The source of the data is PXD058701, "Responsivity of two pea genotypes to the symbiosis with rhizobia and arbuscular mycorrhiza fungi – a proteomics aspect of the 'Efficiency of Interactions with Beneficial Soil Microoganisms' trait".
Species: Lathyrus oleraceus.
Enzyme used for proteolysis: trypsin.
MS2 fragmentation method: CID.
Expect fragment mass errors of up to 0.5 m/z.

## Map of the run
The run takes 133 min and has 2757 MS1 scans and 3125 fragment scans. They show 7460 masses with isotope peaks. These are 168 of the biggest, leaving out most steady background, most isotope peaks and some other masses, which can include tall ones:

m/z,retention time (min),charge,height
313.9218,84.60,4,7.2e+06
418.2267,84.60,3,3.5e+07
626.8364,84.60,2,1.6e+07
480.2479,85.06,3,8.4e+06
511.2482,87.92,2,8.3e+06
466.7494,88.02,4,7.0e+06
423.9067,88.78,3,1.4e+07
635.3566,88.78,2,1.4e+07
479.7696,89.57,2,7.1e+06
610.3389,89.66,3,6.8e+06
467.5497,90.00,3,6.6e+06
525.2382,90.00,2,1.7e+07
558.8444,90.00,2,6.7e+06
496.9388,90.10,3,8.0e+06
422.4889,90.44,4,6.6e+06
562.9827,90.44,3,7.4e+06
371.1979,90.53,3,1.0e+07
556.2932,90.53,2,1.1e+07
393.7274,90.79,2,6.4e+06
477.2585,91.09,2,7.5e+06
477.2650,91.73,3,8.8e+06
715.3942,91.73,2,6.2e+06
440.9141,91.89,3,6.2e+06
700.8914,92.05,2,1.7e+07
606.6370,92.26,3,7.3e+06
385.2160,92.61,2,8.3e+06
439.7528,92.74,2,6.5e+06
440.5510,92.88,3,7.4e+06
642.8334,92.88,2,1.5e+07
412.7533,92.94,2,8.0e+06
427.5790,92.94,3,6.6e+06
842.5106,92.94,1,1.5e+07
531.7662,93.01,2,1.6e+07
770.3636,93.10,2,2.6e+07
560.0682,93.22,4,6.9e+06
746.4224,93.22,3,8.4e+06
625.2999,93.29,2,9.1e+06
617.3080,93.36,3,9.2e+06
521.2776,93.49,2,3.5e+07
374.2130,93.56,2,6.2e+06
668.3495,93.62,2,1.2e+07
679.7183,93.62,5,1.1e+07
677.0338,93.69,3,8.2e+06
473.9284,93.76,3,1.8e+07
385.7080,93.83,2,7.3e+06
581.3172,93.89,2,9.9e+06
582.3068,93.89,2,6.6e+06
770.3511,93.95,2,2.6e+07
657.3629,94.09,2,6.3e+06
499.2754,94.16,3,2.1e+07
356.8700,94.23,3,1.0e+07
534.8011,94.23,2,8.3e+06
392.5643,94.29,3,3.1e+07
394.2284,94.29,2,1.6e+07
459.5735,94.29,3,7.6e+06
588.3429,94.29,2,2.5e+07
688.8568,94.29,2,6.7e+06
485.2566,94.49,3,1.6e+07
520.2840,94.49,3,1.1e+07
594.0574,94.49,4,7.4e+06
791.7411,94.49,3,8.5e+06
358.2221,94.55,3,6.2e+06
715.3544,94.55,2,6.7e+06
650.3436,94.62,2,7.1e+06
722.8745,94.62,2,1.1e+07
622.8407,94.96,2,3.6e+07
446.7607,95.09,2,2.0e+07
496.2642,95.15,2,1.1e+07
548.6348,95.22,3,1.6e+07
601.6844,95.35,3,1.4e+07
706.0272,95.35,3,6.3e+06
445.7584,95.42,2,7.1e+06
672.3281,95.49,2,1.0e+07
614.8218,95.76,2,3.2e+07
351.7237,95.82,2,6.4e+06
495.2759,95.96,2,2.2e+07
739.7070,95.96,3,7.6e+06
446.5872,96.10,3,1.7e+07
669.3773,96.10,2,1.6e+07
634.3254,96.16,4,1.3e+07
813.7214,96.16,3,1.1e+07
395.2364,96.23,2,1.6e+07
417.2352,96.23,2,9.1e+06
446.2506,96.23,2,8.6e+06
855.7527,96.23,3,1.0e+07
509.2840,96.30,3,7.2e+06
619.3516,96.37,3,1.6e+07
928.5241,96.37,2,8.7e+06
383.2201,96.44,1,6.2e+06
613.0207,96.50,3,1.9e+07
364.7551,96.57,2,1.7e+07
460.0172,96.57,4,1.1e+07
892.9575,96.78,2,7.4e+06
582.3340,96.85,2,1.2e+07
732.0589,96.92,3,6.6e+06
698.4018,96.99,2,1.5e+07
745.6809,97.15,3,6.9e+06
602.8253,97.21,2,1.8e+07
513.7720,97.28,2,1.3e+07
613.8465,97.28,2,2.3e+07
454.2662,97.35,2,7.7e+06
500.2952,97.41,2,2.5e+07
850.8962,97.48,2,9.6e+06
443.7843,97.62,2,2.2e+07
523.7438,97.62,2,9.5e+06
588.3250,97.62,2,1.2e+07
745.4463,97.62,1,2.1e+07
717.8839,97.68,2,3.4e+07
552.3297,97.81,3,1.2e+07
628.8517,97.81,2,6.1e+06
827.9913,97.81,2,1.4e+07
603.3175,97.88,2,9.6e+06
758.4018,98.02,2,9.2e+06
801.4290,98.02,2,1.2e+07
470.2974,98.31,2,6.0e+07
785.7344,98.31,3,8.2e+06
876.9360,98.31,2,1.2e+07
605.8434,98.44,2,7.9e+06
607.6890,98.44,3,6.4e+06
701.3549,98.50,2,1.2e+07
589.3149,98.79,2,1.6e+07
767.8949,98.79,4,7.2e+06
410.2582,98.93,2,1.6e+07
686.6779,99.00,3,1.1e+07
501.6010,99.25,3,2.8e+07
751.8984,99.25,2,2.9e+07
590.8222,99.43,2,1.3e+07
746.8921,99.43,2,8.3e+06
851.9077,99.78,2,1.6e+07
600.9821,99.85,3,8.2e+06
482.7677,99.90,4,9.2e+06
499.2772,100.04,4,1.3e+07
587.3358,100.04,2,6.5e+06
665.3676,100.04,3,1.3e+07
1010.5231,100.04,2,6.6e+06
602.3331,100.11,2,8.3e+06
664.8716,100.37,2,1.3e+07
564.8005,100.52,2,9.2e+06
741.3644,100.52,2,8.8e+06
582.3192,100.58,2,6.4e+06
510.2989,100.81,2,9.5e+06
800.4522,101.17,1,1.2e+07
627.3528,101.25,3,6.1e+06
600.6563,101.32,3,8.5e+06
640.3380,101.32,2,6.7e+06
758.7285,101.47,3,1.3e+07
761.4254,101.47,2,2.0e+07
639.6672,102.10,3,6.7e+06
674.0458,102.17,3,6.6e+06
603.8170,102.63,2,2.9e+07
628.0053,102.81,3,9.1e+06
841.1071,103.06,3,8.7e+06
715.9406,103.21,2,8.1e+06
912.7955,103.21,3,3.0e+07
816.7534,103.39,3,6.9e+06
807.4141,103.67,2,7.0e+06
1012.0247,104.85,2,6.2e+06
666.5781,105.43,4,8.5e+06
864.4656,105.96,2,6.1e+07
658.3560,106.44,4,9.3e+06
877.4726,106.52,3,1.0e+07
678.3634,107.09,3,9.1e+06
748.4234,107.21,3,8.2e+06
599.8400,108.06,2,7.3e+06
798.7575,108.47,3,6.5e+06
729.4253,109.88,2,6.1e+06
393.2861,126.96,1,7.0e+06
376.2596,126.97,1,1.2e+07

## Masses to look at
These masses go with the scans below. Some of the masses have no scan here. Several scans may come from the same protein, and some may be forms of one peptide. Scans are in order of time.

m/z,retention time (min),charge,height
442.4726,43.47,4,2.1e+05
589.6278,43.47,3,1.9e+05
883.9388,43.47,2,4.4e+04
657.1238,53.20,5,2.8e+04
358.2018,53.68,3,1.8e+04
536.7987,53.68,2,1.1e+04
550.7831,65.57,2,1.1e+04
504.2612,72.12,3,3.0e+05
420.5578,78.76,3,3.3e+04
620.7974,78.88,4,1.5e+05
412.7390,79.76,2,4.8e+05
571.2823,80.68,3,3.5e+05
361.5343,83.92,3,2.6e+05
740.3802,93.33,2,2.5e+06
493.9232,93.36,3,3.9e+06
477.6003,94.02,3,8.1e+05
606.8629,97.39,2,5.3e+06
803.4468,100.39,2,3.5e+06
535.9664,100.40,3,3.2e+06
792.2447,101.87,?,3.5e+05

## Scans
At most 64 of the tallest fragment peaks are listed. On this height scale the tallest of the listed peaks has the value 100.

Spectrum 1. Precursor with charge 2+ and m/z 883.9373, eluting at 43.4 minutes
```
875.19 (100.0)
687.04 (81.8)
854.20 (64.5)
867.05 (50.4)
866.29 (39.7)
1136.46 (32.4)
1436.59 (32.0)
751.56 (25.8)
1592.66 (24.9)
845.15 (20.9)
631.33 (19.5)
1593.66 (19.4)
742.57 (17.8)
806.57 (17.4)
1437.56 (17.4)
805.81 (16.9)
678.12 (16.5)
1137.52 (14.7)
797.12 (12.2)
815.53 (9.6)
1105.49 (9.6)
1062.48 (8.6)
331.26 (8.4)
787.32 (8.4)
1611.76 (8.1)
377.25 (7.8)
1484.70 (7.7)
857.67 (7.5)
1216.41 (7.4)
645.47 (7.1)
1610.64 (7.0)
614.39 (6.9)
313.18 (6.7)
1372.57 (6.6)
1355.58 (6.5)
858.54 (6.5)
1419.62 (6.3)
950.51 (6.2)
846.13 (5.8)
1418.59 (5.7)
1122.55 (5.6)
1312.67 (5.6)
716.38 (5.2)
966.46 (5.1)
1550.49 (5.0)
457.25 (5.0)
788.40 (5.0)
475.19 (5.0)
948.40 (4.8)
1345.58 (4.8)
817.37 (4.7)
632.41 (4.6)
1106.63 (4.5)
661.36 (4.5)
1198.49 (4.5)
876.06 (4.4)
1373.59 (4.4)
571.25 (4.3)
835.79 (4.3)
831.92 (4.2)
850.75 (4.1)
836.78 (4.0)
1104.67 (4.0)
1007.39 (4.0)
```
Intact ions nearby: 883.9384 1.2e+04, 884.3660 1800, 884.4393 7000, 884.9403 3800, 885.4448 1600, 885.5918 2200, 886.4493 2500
Leading candidate: HKEHIAAYGEGNERR - confident
Source protein: Glutamine synthetase root isozyme A (GS3A, P07694) (or a close relative)
Annotated peaks: 875.19 (prec-18^2+), 687.04 (y12^2+), 1136.46 (b10), 1436.59 (b13), 751.56 (y13^2+), 1592.66 (b14), 631.33 (y5), 1593.66 (b14 isotope), 742.57 (y13-18^2+), 806.57 (y14-18^2+), 1437.56 (b13 isotope), 1137.52 (b10 isotope), 797.12 (b14^2+), 815.53 (y14^2+), 1105.49 (y10-17), 331.26 (y2), 787.32 (b7), 1611.76 (y14-18), 377.25 (b3-18), 1484.70 (y13-17), 313.18 (y2-18), 1372.57 (y12), 1355.58 (y12-17), 1419.62 (b13-17), 950.51 (b8), 1418.59 (b13-18), 1122.55 (y10), 716.38 (b6), 788.40 (b7 isotope), 817.37 (y7), 632.41 (y5 isotope), 1106.63 (y10-17 isotope), 1373.59 (y12 isotope), 1007.39 (b9)

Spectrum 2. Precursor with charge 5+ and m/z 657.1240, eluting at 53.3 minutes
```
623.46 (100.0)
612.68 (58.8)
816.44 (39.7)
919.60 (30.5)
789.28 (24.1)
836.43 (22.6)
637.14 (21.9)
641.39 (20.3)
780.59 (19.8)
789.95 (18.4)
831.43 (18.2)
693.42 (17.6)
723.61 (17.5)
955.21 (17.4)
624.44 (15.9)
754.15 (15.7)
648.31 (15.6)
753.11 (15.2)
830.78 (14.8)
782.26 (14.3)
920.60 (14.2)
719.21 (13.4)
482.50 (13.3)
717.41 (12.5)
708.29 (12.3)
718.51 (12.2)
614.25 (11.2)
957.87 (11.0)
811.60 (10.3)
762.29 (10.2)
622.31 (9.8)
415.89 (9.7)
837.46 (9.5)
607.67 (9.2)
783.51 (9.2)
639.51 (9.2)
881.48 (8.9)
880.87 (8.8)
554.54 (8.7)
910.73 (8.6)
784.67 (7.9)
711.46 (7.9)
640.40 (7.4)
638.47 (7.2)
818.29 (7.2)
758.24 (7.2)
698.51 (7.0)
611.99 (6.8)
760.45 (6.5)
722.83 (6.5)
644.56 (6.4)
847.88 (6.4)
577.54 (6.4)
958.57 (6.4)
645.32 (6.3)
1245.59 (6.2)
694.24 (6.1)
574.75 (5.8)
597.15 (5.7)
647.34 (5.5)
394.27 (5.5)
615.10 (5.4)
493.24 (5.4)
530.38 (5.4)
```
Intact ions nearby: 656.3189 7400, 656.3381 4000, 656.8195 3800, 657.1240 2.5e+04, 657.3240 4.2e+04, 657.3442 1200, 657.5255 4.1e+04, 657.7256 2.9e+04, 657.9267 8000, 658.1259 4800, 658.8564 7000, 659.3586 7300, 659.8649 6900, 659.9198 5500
Leading candidate: KGPQPEAKPAEGSSGTVTDAKPSSSGHAETSSAK - confident
Source protein: F1F0-ATPase inhibitor protein (KIW84_074404, A0A9D4ZWU1)
Annotated peaks: 623.46 (y13^2+), 816.44 (y26^3+), 919.60 (b19^2+), 836.43 (b8), 637.14 (b6 or b20^3+), 780.59 (y16^2+), 693.42 (y7), 955.21 (b20^2+), 830.78 (y17^2+), 708.29 (b7), 957.87 (y30^3+), 811.60 (b17^2+), 622.31 (y6), 415.89 (y8^2+), 837.46 (b8 isotope), 639.51 (b13^2+), 880.87 (y18^2+), 554.54 (y17^3+), 722.83 (y15^2+), 1245.59 (y13), 694.24 (y7 isotope), 574.75 (y12^2+), 394.27 (b4-17), 493.24 (y5)

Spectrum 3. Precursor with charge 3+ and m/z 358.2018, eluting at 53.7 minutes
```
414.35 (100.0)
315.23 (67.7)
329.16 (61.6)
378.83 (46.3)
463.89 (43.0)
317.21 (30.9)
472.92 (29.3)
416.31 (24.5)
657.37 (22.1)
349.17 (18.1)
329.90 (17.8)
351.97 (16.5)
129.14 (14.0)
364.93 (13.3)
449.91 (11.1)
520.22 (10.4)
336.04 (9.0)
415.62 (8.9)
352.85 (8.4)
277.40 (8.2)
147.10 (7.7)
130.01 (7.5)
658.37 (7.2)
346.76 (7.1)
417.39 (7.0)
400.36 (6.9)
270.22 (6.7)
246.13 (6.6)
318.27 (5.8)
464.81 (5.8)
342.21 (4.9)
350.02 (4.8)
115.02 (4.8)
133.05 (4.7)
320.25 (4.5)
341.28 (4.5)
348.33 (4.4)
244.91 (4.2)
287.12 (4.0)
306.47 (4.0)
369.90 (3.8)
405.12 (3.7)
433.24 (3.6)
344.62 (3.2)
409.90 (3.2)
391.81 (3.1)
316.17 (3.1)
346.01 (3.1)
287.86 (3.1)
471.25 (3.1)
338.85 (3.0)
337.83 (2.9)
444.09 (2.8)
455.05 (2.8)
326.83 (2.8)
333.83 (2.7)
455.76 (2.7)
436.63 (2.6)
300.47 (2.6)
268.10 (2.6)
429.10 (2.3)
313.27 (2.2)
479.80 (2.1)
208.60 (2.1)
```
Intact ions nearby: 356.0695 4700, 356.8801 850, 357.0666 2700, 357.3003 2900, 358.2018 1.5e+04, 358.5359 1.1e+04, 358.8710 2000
Leading candidate: FRSEHVAVK - confident
Source protein: Early leaf senescence abundant cysteine protease (elsa, Q949A2)
Annotated peaks: 414.35 (b7^2+), 329.16 (b5^2+), 378.83 (b6^2+), 463.89 (b8^2+), 317.21 (y3), 416.31 (y4), 657.37 (b5), 129.14 (y1-18), 520.22 (b4), 277.40 (y5^2+), 147.10 (y1), 658.37 (b5 isotope), 417.39 (y4 isotope), 246.13 (y2), 287.12 (b2-17), 208.60 (y4^2+)

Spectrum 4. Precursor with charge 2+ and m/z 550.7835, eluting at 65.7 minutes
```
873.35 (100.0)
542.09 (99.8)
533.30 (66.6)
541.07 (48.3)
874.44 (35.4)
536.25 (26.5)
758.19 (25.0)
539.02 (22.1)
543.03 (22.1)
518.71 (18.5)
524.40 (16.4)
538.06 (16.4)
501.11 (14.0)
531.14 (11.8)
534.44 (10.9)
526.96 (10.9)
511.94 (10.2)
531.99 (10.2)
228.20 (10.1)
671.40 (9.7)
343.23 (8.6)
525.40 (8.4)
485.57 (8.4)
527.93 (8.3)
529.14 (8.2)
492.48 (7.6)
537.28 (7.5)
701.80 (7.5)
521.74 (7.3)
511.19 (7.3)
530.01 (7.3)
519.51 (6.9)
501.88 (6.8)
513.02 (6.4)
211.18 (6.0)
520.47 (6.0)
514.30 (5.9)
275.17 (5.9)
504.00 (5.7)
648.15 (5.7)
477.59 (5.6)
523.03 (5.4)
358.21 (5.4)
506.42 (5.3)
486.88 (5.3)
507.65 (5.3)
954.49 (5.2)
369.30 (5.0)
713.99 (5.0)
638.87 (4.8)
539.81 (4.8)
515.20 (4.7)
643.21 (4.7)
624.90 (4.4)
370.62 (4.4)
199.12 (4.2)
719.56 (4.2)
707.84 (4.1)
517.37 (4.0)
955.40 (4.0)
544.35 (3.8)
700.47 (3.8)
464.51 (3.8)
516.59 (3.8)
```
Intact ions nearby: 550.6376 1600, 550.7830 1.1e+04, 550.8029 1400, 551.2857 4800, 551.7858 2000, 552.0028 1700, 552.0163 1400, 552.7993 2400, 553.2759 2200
Leading candidate: VQDSEPGLQK - confident
Source protein: 26S proteasome non-ATPase regulatory subunit 2 homolog (KIW84_073756, A0A9D4VQC8)
Annotated peaks: 873.35 (y8), 874.44 (y8 isotope), 758.19 (y7), 501.11 (y9^2+), 228.20 (b2), 671.40 (y6), 343.23 (b3), 211.18 (b2-17), 275.17 (y2), 954.49 (b9), 955.40 (b9 isotope)

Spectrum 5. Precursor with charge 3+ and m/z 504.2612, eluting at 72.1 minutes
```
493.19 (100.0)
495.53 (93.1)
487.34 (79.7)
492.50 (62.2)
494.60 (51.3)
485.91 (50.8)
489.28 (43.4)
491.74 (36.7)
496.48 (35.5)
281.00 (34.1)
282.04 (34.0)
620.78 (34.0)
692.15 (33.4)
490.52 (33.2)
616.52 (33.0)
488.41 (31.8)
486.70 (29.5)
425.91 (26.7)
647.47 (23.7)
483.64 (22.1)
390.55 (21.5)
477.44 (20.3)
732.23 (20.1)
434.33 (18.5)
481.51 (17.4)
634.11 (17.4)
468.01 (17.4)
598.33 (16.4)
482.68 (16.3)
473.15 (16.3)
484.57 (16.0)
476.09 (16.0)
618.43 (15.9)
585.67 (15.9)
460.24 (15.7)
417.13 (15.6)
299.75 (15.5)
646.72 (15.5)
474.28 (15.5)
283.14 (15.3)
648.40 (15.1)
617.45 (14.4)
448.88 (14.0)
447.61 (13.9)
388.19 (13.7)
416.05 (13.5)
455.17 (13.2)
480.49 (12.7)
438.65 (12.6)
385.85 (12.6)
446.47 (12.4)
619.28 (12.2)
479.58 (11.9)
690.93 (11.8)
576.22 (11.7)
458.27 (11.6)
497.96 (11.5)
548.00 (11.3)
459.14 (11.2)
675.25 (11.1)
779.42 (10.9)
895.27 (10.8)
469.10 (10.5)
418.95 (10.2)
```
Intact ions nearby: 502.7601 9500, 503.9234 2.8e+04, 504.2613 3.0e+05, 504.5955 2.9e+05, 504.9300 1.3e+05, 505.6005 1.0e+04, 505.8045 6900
Leading candidate: SMRENGGYEVIKK - confident
Source protein: Glutamine synthetase root isozyme A (GS3A, P07694) (or a close relative)
Annotated peaks: 487.34 (y4), 616.52 (y5), 488.41 (y4 isotope), 390.55 (y6^2+), 732.23 (b7), 598.33 (y5-18), 617.45 (y5 isotope), 388.19 (y3), 675.25 (b6), 779.42 (y6), 895.27 (b8), 418.95 (y7^2+)

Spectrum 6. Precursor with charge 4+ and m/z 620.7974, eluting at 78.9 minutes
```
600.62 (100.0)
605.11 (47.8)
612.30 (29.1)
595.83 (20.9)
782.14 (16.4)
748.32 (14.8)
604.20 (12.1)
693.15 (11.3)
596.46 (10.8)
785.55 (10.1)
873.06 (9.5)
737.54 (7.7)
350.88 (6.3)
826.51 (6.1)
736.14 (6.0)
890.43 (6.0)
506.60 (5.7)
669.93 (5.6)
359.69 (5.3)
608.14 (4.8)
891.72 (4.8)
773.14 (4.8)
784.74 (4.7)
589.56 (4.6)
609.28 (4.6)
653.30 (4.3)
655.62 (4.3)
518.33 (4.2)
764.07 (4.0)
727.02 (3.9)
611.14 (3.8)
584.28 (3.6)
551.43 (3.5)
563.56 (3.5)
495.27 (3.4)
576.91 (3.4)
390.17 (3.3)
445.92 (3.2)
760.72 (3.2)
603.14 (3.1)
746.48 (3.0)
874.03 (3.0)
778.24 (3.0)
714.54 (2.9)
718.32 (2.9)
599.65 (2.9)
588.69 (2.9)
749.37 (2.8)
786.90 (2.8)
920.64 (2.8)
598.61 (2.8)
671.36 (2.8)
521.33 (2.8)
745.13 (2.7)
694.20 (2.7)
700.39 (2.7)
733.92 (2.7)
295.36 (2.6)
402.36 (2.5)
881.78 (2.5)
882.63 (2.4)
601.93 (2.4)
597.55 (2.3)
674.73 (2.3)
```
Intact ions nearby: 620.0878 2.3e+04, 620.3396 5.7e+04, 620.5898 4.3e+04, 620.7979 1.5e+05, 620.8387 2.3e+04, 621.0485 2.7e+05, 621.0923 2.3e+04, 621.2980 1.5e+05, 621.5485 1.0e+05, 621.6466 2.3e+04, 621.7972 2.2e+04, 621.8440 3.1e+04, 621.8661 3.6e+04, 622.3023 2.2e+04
Leading candidate: HTGVM(+15.99)VGMGQKDAYVGDEAQSKR - likely; alternatively HTGVMVGM(+15.99)GQKDAYVGDEAQSKR - unlikely
Positional isomers that this scan does not fully resolve.
Source protein: Actin-1 (P30164)
Annotated peaks (best match): 612.30 (y11^2+), 782.14 (y22^3+), 748.32 (y21^3+), 873.06 (b17-18^2+), 890.43 (y8), 518.33 (y4), 390.17 (y3), 718.32 (y6)

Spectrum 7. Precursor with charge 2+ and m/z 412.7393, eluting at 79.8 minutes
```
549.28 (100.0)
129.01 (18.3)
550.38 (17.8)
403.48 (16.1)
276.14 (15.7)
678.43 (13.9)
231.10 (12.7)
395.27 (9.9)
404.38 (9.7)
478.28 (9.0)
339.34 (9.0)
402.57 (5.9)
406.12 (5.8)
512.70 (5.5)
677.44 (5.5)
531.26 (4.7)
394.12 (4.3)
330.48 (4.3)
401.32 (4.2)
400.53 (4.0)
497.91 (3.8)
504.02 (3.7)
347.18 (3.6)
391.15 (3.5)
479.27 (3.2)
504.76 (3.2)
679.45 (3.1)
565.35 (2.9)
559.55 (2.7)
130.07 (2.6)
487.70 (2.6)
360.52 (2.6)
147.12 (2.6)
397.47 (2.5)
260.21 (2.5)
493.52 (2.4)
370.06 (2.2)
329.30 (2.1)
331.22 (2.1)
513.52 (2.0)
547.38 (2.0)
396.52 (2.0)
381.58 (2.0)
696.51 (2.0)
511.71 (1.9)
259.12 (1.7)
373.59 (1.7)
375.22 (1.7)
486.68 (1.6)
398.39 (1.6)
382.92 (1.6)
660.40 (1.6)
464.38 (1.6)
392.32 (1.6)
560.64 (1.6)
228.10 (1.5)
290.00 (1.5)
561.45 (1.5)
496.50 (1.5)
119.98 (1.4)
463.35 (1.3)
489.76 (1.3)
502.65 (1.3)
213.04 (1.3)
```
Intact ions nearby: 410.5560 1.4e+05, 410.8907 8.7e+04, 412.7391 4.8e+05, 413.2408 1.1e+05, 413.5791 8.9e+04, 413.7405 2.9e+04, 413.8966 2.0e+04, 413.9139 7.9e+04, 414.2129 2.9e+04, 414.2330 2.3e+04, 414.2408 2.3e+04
Leading candidate: FKASMIK - probable
Source protein: Peroxidase (KIW84_014612, A0A9D5GZU2)
Annotated peaks: 549.28 (y5), 129.01 (y1-18), 550.38 (y5 isotope), 403.48 (prec-18^2+), 276.14 (b2), 678.43 (b6), 478.28 (y4), 339.34 (y6^2+), 677.44 (y6), 531.26 (y5-18), 347.18 (b3), 391.15 (y3), 479.27 (y4 isotope), 679.45 (b6 isotope), 565.35 (b5), 147.12 (y1), 260.21 (y2), 329.30 (b3-18)

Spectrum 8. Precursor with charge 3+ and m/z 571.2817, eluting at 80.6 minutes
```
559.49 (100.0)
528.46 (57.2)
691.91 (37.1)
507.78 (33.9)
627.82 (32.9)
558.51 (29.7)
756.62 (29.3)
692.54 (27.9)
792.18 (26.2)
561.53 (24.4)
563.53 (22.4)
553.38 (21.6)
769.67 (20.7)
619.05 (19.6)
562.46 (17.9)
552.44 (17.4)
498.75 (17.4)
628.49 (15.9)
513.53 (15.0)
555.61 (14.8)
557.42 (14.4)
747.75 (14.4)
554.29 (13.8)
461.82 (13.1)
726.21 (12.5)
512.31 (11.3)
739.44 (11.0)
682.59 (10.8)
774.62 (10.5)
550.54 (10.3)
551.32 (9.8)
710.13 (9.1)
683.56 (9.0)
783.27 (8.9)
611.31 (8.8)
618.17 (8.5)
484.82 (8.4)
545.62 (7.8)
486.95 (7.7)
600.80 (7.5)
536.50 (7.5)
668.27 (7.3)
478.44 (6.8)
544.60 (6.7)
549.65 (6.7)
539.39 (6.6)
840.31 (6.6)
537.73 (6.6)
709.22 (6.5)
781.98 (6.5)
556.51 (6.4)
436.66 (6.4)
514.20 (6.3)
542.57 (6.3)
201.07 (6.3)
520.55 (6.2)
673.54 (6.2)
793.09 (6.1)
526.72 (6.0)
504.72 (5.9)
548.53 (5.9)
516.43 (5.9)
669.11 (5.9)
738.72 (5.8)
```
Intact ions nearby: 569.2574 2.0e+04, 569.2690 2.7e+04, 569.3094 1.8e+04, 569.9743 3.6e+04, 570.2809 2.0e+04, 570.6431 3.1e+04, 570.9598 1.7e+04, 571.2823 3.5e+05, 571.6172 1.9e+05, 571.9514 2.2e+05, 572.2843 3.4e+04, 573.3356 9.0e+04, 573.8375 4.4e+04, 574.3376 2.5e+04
Leading candidate: (+42.01)-SAEKERETQVYMAK - confident
Source protein: Growth-regulating factor 12 (KIW84_023781, A0A9D4YDV1)
Annotated peaks: 528.46 (y13^3+), 691.91 (y11^2+), 627.82 (y10^2+), 756.62 (y12^2+), 792.18 (y13^2+), 563.53 (y9^2+), 461.82 (y11^3+), 512.31 (y4), 739.44 (y6), 682.59 (b11^2+), 611.31 (y5), 600.80 (b10^2+), 840.31 (y7), 436.66 (b7^2+)

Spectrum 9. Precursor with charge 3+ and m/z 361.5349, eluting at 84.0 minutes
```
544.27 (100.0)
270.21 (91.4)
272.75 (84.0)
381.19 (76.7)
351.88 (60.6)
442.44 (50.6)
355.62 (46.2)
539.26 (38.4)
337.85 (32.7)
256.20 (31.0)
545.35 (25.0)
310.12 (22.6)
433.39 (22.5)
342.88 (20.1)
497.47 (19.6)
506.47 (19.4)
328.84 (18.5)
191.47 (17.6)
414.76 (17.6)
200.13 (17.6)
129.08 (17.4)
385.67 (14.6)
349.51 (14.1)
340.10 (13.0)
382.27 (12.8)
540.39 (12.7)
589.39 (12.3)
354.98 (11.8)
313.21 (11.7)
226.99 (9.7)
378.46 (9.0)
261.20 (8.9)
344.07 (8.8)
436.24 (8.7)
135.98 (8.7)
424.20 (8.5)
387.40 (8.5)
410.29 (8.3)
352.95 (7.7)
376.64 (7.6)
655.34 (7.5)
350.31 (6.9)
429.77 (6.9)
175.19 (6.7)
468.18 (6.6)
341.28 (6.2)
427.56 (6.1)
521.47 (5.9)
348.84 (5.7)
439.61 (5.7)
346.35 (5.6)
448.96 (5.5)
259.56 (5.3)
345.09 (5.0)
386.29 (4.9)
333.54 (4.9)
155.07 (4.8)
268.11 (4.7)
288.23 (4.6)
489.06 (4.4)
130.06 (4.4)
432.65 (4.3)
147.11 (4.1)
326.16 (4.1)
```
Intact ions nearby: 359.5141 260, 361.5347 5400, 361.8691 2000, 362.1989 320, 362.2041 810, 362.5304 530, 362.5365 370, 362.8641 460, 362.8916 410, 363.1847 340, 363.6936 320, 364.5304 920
Leading candidate: AKIPEYAYK - confident
Source protein: Citrate synthase (KIW84_013593, A0A9D5GYC5)
Annotated peaks: 544.27 (y4), 270.21 (b5^2+), 272.75 (y4^2+), 381.19 (y3), 351.88 (b6^2+), 442.44 (y7^2+), 355.62 (prec-18^3+), 539.26 (b5), 545.35 (y4 isotope), 310.12 (y2), 433.39 (y7-18^2+), 342.88 (b6-18^2+), 506.47 (y8^2+), 200.13 (b2), 129.08 (y1-18), 385.67 (y6^2+), 382.27 (y3 isotope), 540.39 (b5 isotope), 313.21 (b3), 261.20 (b5-18^2+), 135.98 (imm. Y), 387.40 (b7^2+), 410.29 (b4), 147.11 (y1)

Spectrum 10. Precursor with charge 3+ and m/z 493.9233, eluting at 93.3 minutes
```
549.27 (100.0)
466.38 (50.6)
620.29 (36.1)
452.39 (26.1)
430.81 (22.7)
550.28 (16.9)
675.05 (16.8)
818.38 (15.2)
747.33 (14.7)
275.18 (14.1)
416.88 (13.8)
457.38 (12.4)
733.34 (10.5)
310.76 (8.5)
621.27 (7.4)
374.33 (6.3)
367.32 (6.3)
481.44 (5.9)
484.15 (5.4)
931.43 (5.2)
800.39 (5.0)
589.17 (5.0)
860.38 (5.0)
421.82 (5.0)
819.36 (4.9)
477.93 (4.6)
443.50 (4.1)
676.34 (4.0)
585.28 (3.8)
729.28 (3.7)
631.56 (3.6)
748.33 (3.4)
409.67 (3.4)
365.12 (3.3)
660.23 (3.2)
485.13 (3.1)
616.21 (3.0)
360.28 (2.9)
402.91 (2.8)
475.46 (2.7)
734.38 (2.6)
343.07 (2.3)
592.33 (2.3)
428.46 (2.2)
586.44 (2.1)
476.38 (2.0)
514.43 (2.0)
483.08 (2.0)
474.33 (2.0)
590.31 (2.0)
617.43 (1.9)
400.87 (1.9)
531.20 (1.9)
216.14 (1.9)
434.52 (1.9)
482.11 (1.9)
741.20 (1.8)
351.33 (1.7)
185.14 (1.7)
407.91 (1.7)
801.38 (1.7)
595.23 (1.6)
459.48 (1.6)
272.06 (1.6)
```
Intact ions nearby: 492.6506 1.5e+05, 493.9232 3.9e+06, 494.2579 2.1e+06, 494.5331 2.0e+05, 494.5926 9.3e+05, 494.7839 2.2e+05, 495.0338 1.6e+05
Leading candidate: MSKEISALAPSSMK - confident
Source protein: a variant or close relative of Actin-1 (P30164)
Annotated peaks: 549.27 (y5), 466.38 (b9^2+), 620.29 (y6), 430.81 (b8^2+), 550.28 (y5 isotope), 675.05 (y13^2+), 747.33 (b7), 275.18 (y5^2+), 457.38 (b9-18^2+), 733.34 (y7), 310.76 (y6^2+), 621.27 (y6 isotope), 374.33 (b7^2+), 367.32 (y7^2+), 931.43 (b9), 589.17 (b5), 860.38 (b8), 676.34 (b6), 729.28 (b7-18), 748.33 (b7 isotope), 365.12 (y3), 402.91 (y8^2+), 734.38 (y7 isotope), 590.31 (b5 isotope)

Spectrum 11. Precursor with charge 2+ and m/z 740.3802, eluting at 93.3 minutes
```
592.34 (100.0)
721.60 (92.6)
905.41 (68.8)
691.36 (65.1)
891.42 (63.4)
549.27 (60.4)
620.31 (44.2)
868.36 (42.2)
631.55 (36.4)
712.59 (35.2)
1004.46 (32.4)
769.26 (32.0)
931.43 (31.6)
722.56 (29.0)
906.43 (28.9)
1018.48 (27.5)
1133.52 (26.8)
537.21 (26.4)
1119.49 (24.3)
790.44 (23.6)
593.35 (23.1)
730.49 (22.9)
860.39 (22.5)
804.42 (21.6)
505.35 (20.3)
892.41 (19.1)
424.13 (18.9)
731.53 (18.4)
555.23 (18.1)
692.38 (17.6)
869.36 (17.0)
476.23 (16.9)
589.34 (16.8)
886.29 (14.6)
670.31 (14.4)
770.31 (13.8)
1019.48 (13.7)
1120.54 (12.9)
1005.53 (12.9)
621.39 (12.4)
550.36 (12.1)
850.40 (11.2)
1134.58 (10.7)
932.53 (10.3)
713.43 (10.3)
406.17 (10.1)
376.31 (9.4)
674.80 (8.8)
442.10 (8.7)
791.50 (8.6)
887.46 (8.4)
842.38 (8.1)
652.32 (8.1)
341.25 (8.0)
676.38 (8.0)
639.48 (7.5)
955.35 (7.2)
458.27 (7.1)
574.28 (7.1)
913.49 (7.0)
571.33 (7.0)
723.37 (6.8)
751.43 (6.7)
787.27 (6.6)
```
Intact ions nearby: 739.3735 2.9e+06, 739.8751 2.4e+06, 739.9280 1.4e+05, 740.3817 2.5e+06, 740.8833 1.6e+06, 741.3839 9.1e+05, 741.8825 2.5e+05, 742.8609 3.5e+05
Same neutral mass as scan 10, in a different charge state and at about the same time. The peaks in common include that scan's b5, b6, b8, b9, y5, y6 and y13^2+.
Leading candidate: MSKEISALAPSSMK - confident
Source protein: a variant or close relative of Actin-1 (P30164)
Annotated peaks: 891.42 (y9), 549.27 (y5), 620.31 (y6), 631.55 (y12^2+), 1004.46 (y10), 931.43 (b9), 1133.52 (y11), 860.39 (b8), 804.42 (y8), 892.41 (y9 isotope), 476.23 (b4), 589.34 (b5), 1005.53 (y10 isotope), 621.39 (y6 isotope), 550.36 (y5 isotope), 1134.58 (y11 isotope), 932.53 (b9 isotope), 674.80 (y13^2+), 842.38 (b8-18), 676.38 (b6), 458.27 (b4-18), 913.49 (b9-18), 571.33 (b5-18), 787.27 (y8-17)

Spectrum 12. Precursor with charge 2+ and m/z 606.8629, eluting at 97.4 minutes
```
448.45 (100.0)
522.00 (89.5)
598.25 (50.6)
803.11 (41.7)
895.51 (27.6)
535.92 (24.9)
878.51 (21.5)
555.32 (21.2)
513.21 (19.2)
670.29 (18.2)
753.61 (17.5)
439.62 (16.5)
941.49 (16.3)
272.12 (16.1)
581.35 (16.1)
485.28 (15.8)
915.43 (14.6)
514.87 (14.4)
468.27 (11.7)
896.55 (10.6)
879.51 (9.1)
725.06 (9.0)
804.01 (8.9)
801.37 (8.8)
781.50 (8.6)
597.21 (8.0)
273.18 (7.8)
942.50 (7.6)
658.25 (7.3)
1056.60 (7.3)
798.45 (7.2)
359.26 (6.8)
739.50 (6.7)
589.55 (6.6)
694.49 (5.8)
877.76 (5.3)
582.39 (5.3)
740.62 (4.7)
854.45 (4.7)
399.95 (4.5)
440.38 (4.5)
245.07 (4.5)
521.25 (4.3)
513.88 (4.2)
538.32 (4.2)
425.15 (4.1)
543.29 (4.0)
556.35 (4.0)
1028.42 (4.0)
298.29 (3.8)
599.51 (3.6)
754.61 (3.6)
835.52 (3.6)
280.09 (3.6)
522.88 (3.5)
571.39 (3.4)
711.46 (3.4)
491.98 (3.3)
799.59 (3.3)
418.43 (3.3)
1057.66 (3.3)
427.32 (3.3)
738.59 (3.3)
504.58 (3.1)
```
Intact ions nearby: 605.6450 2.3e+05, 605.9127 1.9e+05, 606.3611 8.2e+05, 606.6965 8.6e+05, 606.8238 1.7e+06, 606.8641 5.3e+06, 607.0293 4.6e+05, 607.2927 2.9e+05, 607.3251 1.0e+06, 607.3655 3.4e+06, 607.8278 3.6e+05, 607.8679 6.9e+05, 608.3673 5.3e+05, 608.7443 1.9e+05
Leading candidate: AVFPSIIGRPR - confident
Source protein: a variant or close relative of Actin-1 (P30164)
Annotated peaks: 448.45 (y8^2+), 522.00 (y9^2+), 895.51 (y8), 878.51 (y8-17), 941.49 (b9), 272.12 (y2), 581.35 (y5-17), 485.28 (y4), 468.27 (y4-17), 896.55 (y8 isotope), 879.51 (y8-17 isotope), 781.50 (y7-17), 597.21 (b6-18), 942.50 (b9 isotope), 798.45 (y7), 582.39 (y5-17 isotope), 571.39 (y10^2+), 711.46 (y6), 799.59 (y7 isotope)

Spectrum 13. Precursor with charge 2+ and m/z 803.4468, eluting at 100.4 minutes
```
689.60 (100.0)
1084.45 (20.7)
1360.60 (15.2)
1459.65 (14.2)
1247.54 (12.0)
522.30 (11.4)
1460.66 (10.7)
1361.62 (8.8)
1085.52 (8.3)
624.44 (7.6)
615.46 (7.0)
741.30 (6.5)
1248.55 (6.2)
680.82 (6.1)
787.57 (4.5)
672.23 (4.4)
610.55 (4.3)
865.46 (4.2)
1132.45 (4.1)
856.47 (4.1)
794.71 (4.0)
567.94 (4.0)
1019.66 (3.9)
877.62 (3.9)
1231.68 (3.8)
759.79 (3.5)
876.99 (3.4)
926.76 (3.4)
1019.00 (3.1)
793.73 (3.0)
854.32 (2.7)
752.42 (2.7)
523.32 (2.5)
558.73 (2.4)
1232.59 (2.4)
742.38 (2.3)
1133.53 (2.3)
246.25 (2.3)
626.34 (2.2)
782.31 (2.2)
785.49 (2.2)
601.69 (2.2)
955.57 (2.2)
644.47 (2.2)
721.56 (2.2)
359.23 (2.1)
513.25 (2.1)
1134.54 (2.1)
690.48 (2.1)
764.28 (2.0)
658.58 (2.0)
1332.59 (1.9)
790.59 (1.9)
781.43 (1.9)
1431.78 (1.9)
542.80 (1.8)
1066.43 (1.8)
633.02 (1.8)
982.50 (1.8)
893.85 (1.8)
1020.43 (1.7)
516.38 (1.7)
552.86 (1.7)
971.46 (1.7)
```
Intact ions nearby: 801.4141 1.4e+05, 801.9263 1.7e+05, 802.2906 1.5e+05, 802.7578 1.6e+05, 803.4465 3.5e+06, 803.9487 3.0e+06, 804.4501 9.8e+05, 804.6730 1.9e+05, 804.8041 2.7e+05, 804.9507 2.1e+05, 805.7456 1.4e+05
Leading candidate: LDLAGRDLTEYLVK - confident
Source protein: a variant or close relative of Actin-1 (P30164)
Annotated peaks: 689.60 (y12^2+), 1084.45 (b10), 1360.60 (b12), 1459.65 (b13), 1247.54 (b11), 522.30 (y4), 1460.66 (b13 isotope), 1361.62 (b12 isotope), 1085.52 (b10 isotope), 741.30 (b7), 1248.55 (b11 isotope), 865.46 (y7), 854.32 (b8), 752.42 (y6), 523.32 (y4 isotope), 742.38 (b7 isotope), 626.34 (b6), 955.57 (b9), 359.23 (y3), 1066.43 (b10-18)

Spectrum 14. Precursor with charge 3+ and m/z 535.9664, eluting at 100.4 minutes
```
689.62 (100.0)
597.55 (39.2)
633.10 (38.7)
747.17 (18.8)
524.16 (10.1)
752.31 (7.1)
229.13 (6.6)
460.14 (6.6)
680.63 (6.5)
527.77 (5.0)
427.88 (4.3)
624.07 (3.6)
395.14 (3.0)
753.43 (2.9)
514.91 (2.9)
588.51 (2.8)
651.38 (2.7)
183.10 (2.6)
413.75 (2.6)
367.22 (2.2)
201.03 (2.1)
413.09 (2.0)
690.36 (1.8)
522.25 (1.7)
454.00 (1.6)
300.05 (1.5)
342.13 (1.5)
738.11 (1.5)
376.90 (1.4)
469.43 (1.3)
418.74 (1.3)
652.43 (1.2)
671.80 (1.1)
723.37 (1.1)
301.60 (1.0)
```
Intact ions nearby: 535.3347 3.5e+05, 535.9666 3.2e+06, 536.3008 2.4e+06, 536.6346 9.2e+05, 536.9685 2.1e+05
Leading candidate: LDLAGRDLTEYLVK - confident
Source protein: a variant or close relative of Actin-1 (P30164)
Annotated peaks: 689.62 (y12^2+), 597.55 (y10^2+), 633.10 (y11^2+), 747.17 (y13^2+), 752.31 (y6), 460.14 (y12^3+), 427.88 (b8^2+), 395.14 (b4-18), 753.43 (y6 isotope), 651.38 (y5), 201.03 (a2), 652.43 (y5 isotope)

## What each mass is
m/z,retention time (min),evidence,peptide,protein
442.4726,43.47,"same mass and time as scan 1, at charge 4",HKEHIAAYGEGNERR,GS3A (or a close relative)
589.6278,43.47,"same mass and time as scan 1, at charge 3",HKEHIAAYGEGNERR,GS3A (or a close relative)
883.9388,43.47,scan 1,HKEHIAAYGEGNERR,GS3A (or a close relative)
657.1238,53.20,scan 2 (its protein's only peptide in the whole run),KGPQPEAKPAEGSSGTVTDAKPSSSGHAETSSAK,F1F0-ATPase inhibitor protein (A0A9D4ZWU1) (rests on one peptide)
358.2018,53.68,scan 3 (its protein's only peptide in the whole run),FRSEHVAVK,elsa (rests on one peptide)
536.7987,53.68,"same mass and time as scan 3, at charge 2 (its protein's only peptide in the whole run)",FRSEHVAVK,elsa (rests on one peptide)
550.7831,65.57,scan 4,VQDSEPGLQK,26S proteasome non-ATPase regulatory subunit 2 homolog (A0A9D4VQC8)
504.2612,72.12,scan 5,SMRENGGYEVIKK,GS3A (or a close relative)
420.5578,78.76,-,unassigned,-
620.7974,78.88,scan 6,HTGVM(+15.99)VGMGQKDAYVGDEAQSKR (site uncertain),Actin-1 (P30164)
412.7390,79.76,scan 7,FKASMIK,Peroxidase (A0A9D5GZU2)
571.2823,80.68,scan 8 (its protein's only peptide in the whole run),(+42.01)-SAEKERETQVYMAK,Growth-regulating factor 12 (A0A9D4YDV1) (rests on one peptide)
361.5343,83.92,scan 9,AKIPEYAYK,Citrate synthase (A0A9D5GYC5)
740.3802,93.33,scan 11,MSKEISALAPSSMK,a variant or close relative of Actin-1 (P30164)
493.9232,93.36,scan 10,MSKEISALAPSSMK,a variant or close relative of Actin-1 (P30164)
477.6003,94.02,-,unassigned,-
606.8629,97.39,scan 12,AVFPSIIGRPR,a variant or close relative of Actin-1 (P30164)
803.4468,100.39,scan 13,LDLAGRDLTEYLVK,a variant or close relative of Actin-1 (P30164)
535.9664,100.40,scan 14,LDLAGRDLTEYLVK,a variant or close relative of Actin-1 (P30164)
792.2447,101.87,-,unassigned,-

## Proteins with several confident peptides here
- Scans 1 and 5: 2 peptides of Glutamine synthetase root isozyme A (GS3A, P07694). These scans cover residues 256-268 and 277-291 of its 357 residues. Each could also come from a close relative.
- Scans 6, 10, 11, 12, 13 and 14: 4 peptides of Actin-1 (P30164) or of its close relatives.